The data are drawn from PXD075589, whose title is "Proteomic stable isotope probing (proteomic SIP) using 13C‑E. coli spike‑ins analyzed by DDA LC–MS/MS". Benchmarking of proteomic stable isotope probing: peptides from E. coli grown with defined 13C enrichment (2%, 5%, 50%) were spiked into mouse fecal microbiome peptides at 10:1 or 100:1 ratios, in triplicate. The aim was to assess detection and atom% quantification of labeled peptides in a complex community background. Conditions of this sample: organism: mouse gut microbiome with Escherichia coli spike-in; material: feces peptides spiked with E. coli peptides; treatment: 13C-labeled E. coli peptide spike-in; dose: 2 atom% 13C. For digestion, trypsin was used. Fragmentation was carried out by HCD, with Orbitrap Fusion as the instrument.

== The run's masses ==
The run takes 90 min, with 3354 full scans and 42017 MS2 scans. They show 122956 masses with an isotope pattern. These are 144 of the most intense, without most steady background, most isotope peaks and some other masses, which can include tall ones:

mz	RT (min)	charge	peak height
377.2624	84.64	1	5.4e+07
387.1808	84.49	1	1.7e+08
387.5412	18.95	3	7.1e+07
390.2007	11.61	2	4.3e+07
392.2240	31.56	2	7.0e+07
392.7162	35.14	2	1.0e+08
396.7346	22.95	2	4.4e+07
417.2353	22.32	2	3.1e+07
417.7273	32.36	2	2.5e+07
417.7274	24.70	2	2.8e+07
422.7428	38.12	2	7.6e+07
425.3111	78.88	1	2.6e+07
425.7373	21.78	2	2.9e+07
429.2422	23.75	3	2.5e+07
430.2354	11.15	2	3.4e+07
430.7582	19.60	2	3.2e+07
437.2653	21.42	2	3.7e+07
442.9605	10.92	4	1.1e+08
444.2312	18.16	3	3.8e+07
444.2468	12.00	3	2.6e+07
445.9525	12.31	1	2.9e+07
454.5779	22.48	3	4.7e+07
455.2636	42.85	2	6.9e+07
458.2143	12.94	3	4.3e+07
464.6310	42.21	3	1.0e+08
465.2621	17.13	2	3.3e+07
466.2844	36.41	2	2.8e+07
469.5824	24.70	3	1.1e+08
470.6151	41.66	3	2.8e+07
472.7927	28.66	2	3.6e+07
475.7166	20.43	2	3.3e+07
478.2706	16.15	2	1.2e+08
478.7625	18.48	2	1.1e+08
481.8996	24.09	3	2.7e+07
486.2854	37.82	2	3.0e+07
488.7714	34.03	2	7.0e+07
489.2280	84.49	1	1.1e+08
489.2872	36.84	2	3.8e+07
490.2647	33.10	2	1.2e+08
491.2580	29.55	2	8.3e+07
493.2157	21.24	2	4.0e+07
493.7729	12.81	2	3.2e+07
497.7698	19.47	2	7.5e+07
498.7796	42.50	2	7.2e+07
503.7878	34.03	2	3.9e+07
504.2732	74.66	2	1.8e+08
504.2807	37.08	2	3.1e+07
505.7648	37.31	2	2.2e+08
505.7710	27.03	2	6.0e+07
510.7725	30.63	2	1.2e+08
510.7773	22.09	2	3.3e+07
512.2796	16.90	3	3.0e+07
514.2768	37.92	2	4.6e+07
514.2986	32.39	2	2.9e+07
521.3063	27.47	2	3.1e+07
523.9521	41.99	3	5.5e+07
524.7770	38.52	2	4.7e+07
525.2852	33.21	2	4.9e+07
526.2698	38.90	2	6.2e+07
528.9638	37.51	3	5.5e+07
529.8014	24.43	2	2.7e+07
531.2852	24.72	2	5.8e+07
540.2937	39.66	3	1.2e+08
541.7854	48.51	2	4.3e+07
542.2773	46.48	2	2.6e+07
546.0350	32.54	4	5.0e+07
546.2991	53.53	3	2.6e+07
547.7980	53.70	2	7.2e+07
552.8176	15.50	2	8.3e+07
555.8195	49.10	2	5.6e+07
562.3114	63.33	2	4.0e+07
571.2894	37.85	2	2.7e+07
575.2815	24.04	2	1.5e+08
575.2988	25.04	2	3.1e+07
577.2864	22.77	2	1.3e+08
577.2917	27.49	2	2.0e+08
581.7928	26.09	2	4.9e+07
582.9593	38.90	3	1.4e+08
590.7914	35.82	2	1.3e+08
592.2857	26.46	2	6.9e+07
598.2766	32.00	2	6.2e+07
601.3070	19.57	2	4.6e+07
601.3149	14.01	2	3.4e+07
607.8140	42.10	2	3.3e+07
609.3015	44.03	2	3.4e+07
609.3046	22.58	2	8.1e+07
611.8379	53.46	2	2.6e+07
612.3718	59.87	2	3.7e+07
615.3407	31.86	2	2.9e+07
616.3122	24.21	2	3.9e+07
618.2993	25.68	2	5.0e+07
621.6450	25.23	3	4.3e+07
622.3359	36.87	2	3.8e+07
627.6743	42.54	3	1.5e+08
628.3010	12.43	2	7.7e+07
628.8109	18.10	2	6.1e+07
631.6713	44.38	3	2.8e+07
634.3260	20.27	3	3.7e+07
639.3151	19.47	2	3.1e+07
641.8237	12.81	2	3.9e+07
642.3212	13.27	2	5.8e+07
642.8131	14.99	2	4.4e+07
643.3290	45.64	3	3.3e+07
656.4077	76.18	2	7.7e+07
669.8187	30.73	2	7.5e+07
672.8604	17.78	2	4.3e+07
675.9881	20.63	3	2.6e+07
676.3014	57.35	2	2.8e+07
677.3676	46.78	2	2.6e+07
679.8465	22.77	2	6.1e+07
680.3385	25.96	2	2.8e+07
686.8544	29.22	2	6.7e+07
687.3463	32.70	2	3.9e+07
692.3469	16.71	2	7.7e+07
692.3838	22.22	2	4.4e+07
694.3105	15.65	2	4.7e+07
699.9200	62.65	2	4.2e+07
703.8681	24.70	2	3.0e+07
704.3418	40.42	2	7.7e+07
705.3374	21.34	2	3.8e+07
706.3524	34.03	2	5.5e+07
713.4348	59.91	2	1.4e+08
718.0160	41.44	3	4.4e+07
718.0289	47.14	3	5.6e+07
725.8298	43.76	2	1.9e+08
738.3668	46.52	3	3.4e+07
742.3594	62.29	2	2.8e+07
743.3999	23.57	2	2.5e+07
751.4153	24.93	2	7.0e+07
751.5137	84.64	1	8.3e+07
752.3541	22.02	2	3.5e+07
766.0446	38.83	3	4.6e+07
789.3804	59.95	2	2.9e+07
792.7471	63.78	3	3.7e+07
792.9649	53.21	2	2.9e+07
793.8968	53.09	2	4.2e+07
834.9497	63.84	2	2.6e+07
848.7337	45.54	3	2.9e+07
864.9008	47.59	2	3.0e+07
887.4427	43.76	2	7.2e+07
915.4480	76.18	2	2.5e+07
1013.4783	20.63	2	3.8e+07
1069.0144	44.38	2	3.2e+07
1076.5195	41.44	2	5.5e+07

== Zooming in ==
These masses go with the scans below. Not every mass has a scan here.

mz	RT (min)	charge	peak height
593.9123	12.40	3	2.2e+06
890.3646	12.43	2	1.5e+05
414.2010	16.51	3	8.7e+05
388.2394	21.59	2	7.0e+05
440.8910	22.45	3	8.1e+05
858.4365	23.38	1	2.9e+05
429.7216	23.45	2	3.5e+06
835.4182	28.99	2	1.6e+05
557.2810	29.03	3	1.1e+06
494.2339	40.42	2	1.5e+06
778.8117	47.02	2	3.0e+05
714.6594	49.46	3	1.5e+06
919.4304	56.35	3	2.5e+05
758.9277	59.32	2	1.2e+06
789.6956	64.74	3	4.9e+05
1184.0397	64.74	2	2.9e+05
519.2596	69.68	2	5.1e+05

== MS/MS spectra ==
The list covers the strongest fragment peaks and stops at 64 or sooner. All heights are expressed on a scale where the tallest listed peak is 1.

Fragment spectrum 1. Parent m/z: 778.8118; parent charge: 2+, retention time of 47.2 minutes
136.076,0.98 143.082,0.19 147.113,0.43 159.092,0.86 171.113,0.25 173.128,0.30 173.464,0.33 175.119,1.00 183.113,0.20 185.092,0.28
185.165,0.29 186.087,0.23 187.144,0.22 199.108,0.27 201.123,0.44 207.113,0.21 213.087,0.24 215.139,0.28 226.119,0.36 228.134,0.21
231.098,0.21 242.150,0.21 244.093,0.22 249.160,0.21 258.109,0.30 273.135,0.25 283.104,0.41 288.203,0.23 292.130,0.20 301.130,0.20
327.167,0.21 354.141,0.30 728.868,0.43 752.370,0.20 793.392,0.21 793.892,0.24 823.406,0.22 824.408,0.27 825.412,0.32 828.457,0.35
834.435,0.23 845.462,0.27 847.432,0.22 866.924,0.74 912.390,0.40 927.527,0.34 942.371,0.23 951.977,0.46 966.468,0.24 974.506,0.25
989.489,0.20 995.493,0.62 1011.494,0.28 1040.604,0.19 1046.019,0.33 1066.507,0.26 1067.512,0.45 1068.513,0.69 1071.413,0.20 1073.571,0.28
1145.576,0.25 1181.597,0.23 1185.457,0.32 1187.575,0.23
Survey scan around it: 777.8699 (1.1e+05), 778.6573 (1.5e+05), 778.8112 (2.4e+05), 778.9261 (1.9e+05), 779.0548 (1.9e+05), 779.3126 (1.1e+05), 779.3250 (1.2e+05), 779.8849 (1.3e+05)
Assignments: 175.119 -> y1, 942.371 -> y6, 1071.413 -> y7, 1185.457 -> y8, 186.087 -> b2, 159.092 -> immonium W
Putative peptide: ANWNENC(+57.02)C(+57.02)FWR
Confidence: fairly confident
Lower-ranked matches: n/a

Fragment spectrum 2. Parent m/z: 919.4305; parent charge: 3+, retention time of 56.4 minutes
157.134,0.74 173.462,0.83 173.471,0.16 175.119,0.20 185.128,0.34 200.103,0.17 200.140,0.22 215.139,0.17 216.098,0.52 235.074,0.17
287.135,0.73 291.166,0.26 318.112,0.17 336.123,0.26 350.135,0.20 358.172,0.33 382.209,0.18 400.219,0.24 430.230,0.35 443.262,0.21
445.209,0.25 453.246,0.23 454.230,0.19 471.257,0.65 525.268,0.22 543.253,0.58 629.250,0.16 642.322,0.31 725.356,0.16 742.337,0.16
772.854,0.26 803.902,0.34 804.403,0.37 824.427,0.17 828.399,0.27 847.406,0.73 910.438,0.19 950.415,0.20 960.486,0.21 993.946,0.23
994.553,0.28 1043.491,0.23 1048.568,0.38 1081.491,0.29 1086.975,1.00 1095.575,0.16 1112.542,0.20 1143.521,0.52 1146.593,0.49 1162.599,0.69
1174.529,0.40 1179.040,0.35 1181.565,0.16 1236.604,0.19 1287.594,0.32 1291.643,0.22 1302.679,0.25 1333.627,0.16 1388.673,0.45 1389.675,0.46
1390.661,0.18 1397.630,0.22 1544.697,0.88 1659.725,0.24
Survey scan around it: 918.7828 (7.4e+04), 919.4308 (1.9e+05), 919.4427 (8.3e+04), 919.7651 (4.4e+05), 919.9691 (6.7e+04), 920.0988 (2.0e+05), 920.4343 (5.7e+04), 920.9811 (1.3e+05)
Assignments: 291.166 -> y3, 543.253 -> y5, 642.322 -> y6, 828.399 -> y7, 1043.491 -> y9, 1174.529 -> y10, 1544.697 -> y13, 772.854 -> y13 2+, 1659.725 -> y14, 993.946 -> y17 2+, 1086.975 -> y19 2+, 1143.521 -> y20 2+, 1179.040 -> y21 2+, 185.128 -> b2, 400.219 -> b4, 471.257 -> b5, 382.209 -> b4-H2O, 453.246 -> b5-H2O, 454.230 -> b5-NH3, 157.134 -> a2, 443.262 -> a5, 200.103 -> internal-QA, 216.098 -> internal-SQ, 287.135 -> internal-SQA
Putative peptide: AISQAIGEAQQDPC(+57.02)IMNTWVHDGSK
Confidence: confident
Lower-ranked matches: n/a

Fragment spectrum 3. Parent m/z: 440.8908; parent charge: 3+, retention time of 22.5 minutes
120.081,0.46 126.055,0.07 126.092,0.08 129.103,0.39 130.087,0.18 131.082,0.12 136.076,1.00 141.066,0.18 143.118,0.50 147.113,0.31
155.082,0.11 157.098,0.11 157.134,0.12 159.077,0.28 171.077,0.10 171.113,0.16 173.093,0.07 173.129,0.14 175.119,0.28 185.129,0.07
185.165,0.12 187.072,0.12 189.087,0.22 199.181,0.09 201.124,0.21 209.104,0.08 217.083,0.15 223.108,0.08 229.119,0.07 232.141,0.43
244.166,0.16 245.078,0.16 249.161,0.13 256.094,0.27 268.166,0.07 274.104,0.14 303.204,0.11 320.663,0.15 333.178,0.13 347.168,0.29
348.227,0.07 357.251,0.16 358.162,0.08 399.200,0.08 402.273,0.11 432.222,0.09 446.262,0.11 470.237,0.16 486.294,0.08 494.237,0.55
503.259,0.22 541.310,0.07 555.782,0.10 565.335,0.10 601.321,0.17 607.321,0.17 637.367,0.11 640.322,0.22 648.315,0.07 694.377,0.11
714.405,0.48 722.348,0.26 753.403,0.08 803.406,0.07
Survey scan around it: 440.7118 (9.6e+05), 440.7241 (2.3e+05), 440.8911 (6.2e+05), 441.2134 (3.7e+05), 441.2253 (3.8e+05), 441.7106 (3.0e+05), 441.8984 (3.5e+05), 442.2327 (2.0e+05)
Assignments: 147.113 -> y1, 399.200 -> y3, 470.237 -> y4, 803.406 -> y7, 129.103 -> y1-H2O, 130.087 -> y1-NH3, 157.098 -> a2, 136.076 -> immonium Y
Putative peptide: SPGIYYGIAHDK
Confidence: tentative
Lower-ranked matches: n/a

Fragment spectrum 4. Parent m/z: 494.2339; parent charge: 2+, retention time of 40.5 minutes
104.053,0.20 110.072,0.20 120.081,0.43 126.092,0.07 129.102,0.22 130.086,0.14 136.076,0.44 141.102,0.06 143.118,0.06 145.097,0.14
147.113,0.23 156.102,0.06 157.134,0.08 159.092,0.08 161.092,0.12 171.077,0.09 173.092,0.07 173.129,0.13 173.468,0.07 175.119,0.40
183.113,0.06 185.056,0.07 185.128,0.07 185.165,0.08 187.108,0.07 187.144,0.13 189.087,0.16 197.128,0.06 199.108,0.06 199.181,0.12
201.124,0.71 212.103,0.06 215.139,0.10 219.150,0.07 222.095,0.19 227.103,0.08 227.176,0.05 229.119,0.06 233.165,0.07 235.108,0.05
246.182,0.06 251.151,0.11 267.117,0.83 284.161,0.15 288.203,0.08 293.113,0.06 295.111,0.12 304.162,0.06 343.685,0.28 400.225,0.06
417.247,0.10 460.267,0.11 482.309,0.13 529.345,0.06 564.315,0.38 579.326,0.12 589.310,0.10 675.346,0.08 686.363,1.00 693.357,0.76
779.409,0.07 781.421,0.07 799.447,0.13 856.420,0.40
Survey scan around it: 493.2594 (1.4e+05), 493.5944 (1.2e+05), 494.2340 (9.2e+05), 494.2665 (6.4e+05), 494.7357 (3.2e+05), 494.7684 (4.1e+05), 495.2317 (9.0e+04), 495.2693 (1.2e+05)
Assignments: 175.119 -> y1, 304.162 -> y2, 417.247 -> y3, 564.315 -> y4, 693.357 -> y5, 856.420 -> y6, 295.111 -> b2, 675.346 -> y5-H2O, 267.117 -> a2, 104.053 -> immonium M, 120.081 -> immonium F, 136.076 -> immonium Y
Putative peptide: MYEFLER
Confidence: confident
Lower-ranked matches: n/a
Likely co-fragmented peptide: TSLPEWVR [z=2] - 189.087 -> b2, 460.267 -> y3, 589.310 -> y4, 686.363 -> y5, 799.447 -> y6

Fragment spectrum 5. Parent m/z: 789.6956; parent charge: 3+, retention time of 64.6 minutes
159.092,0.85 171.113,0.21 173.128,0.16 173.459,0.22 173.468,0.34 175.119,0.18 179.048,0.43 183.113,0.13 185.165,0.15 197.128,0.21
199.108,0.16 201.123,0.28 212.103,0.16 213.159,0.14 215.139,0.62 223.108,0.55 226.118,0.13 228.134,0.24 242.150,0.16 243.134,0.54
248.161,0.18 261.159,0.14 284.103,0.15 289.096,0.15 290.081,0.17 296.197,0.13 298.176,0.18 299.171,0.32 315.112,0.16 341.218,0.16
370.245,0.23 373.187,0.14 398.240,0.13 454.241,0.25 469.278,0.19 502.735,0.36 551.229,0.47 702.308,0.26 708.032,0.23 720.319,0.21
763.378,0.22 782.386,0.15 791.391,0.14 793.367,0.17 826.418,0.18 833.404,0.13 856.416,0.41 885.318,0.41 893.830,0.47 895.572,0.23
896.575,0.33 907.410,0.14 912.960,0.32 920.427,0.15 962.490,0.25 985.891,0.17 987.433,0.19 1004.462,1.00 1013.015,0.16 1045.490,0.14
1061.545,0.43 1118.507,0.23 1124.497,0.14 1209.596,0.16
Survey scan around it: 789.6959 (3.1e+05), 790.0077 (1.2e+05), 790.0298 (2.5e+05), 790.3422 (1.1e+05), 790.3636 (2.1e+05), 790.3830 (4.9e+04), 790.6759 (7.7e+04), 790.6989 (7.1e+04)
Assignments: 179.048 -> y1, 551.229 -> y4, 793.367 -> y6, 907.410 -> y7, 1004.462 -> y8, 502.735 -> y8 2+, 1118.507 -> y9, 243.134 -> b2, 720.319 -> b7, 833.404 -> b8, 289.096 -> y2-H2O, 290.081 -> y2-NH3, 987.433 -> y8-NH3, 702.308 -> b7-H2O, 1045.490 -> b10-H2O, 215.139 -> a2, 373.187 -> internal-PFQ, 454.241 -> internal-PNNK, 159.092 -> immonium W
Putative peptide: IESEGGFIETWNPNNKPFQC(+57.02)
Confidence: fairly confident
Lower-ranked matches: n/a

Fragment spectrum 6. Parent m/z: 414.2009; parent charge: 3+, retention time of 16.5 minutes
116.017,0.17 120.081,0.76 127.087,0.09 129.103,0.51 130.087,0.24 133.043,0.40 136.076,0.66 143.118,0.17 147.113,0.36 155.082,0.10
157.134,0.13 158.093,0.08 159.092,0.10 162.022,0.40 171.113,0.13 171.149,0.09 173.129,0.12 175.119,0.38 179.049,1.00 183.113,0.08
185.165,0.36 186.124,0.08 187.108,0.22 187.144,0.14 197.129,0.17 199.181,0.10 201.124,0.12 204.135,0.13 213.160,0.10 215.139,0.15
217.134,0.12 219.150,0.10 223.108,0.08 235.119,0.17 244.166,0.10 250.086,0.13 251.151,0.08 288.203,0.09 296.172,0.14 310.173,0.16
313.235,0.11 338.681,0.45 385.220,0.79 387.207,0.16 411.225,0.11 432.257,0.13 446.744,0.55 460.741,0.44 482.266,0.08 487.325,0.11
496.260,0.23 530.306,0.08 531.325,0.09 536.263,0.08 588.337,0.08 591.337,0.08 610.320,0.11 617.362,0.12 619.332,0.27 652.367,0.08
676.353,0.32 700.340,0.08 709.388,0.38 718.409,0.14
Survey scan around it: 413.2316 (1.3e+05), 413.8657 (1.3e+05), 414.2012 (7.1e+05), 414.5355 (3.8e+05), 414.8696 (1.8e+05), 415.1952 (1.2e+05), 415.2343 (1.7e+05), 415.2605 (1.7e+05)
Assignments: 179.049 -> y1, 250.086 -> y2, 385.220 -> b3, 619.332 -> b5, 310.173 -> b5 2+, 676.353 -> b6, 338.681 -> b6 2+, 387.207 -> b7 2+, 460.741 -> b8 2+, 496.260 -> b9 2+, 127.087 -> b2-NH3 2+, 591.337 -> a5, 536.263 -> internal-PHGPF, 120.081 -> immonium F, 133.043 -> immonium C(cam)
Putative peptide: IRDPHGPFAAC(+57.02)
Confidence: confident
Lower-ranked matches: n/a

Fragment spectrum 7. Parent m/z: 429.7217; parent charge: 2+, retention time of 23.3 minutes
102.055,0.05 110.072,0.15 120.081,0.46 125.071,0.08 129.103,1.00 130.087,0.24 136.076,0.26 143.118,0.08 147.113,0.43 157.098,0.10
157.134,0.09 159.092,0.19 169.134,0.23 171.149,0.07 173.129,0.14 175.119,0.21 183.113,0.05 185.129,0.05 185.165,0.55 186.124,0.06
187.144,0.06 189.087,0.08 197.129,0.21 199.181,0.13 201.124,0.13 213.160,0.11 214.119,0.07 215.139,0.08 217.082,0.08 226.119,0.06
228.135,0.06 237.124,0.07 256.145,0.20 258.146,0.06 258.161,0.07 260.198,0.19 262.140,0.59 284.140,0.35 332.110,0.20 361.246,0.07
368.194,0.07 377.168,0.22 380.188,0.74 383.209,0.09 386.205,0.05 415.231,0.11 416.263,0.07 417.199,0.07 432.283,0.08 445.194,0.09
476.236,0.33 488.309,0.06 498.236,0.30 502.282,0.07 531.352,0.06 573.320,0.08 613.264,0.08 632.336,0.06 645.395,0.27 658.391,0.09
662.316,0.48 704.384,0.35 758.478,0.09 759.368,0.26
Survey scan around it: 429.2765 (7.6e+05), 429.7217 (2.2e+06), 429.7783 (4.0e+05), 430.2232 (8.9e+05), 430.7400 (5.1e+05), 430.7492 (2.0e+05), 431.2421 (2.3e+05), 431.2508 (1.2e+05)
Assignments: 147.113 -> y1, 262.140 -> y2, 377.168 -> y3, 476.236 -> y4, 662.316 -> y5, 759.368 -> y6, 380.188 -> y6 2+, 197.129 -> b2, 383.209 -> b3, 129.103 -> y1-H2O, 130.087 -> y1-NH3, 169.134 -> a2, 498.236 -> internal-PWVD, 613.264 -> internal-PWVDD, 159.092 -> immonium W
Putative peptide: VPWVDDK
Confidence: confident
Lower-ranked matches: n/a

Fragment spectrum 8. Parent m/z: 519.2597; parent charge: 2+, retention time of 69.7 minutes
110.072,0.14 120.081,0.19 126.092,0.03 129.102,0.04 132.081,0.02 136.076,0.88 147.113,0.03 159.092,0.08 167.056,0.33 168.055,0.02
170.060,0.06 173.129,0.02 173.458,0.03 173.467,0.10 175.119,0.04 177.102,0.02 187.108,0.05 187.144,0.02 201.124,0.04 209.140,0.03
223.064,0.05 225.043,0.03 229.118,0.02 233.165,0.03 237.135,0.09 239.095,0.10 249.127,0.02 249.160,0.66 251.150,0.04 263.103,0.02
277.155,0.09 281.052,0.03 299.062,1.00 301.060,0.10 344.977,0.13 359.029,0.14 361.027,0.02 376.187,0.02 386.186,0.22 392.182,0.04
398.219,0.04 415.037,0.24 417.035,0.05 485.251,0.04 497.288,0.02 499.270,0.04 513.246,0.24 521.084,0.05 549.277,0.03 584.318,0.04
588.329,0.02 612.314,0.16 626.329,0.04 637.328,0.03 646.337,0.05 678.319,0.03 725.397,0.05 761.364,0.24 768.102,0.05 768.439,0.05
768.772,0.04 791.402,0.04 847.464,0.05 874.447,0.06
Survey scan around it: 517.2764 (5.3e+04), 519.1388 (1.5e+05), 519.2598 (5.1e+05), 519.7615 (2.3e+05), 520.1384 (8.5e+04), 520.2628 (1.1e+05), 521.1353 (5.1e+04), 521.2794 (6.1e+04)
Assignments: 249.127 -> y2, 386.186 -> y3, 499.270 -> y4, 646.337 -> y5, 761.364 -> y6, 874.447 -> y7, 277.155 -> b2, 392.182 -> b3, 249.160 -> a2, 376.187 -> internal-LDF, 398.219 -> internal-FIH, 497.288 -> internal-FIHV, 513.246 -> internal-DFIH, 110.072 -> immonium H, 120.081 -> immonium F, 136.076 -> immonium Y
Putative peptide: YLDFIHVM
Confidence: fairly confident
Lower-ranked matches: n/a

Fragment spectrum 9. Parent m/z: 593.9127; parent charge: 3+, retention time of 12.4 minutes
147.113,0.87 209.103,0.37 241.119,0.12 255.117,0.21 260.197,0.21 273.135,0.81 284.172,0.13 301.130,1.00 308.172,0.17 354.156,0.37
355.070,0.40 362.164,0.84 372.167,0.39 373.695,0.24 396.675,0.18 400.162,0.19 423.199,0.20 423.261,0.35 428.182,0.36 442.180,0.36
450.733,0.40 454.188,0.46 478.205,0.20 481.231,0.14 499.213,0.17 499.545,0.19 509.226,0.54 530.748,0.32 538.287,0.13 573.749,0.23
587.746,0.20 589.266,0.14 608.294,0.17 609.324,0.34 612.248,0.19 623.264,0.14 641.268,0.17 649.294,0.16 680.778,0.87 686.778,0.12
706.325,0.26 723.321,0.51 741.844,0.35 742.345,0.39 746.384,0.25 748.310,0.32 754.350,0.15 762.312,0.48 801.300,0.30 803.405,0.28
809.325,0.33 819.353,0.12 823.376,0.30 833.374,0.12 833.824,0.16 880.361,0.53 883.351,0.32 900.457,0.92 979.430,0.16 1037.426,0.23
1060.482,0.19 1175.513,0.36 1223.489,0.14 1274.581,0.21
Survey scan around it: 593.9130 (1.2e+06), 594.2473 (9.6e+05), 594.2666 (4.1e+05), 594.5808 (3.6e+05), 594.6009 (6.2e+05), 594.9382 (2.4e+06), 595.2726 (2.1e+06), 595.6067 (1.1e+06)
Assignments: 147.113 -> y1, 284.172 -> y2, 649.294 -> y5, 809.325 -> y6, 880.361 -> y7, 979.430 -> y8, 833.824 -> y15 2+, 801.300 -> b8, 883.351 -> b9-NH3
Putative peptide: IGNDDNGDVAC(+57.02)DSYHK
Confidence: fairly confident
Lower-ranked matches: n/a

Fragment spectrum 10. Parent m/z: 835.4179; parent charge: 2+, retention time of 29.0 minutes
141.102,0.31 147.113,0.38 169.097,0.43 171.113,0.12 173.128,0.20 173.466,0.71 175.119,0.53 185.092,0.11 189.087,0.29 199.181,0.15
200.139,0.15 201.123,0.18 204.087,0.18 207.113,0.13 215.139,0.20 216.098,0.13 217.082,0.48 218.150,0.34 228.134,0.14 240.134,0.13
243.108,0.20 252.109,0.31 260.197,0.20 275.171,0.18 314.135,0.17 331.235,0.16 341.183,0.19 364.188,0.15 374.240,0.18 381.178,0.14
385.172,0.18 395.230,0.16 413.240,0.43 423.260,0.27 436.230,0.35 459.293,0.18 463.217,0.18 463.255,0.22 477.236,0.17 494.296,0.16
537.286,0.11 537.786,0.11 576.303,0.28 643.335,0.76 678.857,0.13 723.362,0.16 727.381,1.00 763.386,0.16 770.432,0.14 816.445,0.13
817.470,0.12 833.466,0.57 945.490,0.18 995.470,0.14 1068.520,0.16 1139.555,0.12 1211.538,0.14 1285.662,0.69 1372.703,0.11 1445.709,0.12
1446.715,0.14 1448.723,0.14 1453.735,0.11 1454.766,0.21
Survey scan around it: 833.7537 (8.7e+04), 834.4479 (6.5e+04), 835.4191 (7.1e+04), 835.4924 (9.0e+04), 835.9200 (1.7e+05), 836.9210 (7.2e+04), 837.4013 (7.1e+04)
Assignments: 147.113 -> y1, 218.150 -> y2, 331.235 -> y3, 459.293 -> y4, 816.445 -> y7, 945.490 -> y8, 1285.662 -> y11, 643.335 -> y11 2+, 678.857 -> y12 2+, 727.381 -> y13 2+, 217.082 -> b2, 314.135 -> b3, 385.172 -> b4, 1211.538 -> b11, 200.139 -> y2-H2O, 201.123 -> y2-NH3, 189.087 -> a2, 341.183 -> internal-PDK, 381.178 -> internal-PAPD
Putative peptide: SEPAPDKEELDQLAK
Confidence: confident
Lower-ranked matches: n/a

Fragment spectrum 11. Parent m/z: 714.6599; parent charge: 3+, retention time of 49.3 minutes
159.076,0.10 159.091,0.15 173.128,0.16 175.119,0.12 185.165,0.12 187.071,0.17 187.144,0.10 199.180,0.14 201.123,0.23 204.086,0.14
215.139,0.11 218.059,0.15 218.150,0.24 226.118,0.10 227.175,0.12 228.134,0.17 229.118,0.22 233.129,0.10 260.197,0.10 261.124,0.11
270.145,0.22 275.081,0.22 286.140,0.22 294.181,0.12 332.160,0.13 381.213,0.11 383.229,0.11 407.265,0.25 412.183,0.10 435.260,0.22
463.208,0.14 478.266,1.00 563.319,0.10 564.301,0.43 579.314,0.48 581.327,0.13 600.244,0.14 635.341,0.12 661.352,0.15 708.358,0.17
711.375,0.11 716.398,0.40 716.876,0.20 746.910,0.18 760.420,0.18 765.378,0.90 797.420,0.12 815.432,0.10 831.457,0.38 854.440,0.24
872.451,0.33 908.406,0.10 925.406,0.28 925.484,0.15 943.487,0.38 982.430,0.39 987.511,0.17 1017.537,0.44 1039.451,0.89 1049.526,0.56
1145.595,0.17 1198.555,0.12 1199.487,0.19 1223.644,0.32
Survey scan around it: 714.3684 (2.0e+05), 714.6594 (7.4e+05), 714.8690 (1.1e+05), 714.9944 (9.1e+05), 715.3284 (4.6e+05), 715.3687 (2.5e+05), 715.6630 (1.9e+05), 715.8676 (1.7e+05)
Assignments: 218.150 -> y2, 381.213 -> y3, 478.266 -> y4, 579.314 -> y5, 708.358 -> y6, 765.378 -> y7, 925.406 -> y8, 463.208 -> y8 2+, 982.430 -> y9, 1039.451 -> y10, 1199.487 -> y11, 600.244 -> y11 2+, 226.118 -> b2, 581.327 -> b5, 815.432 -> b7, 872.451 -> b8, 943.487 -> b9, 201.123 -> y2-NH3, 435.260 -> b4-NH3, 563.319 -> b5-H2O, 564.301 -> b5-NH3, 711.375 -> b6-NH3, 797.420 -> b7-H2O, 854.440 -> b8-H2O, 925.484 -> b9-H2O, 159.076 -> internal-GE-CO, 187.071 -> internal-GE, 199.180 -> internal-LL-CO, 218.059 -> internal-C(+57.02)G, 227.175 -> internal-LL, 233.129 -> internal-PY-CO, 261.124 -> internal-PY, 275.081 -> internal-C(+57.02)GG, 332.160 -> internal-PYA
Putative peptide: QPLLEFSGAC(+57.02)GGC(+57.02)GETPYAK
Confidence: leaning
Lower-ranked matches: n/a

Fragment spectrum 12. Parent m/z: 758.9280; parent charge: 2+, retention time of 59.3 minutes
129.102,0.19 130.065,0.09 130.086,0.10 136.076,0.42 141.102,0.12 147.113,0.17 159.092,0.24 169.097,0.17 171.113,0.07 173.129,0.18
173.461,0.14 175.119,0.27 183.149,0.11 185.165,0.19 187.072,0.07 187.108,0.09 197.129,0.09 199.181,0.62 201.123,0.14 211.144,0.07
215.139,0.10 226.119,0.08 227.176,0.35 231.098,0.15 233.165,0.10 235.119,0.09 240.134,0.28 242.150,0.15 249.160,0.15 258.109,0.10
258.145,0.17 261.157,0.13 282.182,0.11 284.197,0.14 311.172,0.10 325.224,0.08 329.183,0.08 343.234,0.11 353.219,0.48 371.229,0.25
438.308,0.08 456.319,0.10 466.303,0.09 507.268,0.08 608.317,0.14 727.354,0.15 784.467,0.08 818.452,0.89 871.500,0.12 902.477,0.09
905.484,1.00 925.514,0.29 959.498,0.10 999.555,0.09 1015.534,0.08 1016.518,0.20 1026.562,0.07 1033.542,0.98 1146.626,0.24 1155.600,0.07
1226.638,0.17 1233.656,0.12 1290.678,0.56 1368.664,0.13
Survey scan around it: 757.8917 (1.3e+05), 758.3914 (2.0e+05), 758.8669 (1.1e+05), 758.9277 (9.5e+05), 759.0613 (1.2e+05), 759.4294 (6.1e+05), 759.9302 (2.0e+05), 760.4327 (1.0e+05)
Assignments: 175.119 -> y1, 507.268 -> y4, 608.317 -> y5, 818.452 -> y7, 905.484 -> y8, 1033.542 -> y9, 1146.626 -> y10, 1233.656 -> y11, 1290.678 -> y12, 227.176 -> b2, 284.197 -> b3, 371.229 -> b4, 1015.534 -> y9-H2O, 1016.518 -> y9-NH3, 353.219 -> b4-H2O, 466.303 -> b5-H2O, 199.181 -> a2, 343.234 -> a4, 171.113 -> internal-LG, 173.129 -> internal-SL-CO, 183.149 -> internal-PI-CO, 197.129 -> internal-IT-H2O, 201.123 -> internal-SL, 211.144 -> internal-PI, 215.139 -> internal-IT, 240.134 -> internal-LGS-H2O, 242.150 -> internal-LQ, 258.145 -> internal-LGS, 311.172 -> internal-SLQ-H2O, 329.183 -> internal-SLQ
Putative peptide: LLGSLQSPITNFAR
Confidence: confident
Lower-ranked matches: n/a

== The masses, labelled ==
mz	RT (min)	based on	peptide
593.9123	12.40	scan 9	IGNDDNGDVAC(+57.02)DSYHK
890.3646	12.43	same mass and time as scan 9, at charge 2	IGNDDNGDVAC(+57.02)DSYHK
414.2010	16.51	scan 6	IRDPHGPFAAC(+57.02)
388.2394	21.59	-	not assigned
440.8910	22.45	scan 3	SPGIYYGIAHDK (uncertain)
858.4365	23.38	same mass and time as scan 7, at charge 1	VPWVDDK
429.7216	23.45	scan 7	VPWVDDK
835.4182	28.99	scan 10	SEPAPDKEELDQLAK
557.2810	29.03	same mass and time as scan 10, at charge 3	SEPAPDKEELDQLAK
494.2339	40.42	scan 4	MYEFLER
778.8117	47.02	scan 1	ANWNENC(+57.02)C(+57.02)FWR
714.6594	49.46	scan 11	QPLLEFSGAC(+57.02)GGC(+57.02)GETPYAK (uncertain)
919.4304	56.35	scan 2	AISQAIGEAQQDPC(+57.02)IMNTWVHDGSK
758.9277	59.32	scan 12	LLGSLQSPITNFAR
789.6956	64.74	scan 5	IESEGGFIETWNPNNKPFQC(+57.02)
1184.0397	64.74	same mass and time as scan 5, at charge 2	IESEGGFIETWNPNNKPFQC(+57.02)
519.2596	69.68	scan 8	YLDFIHVM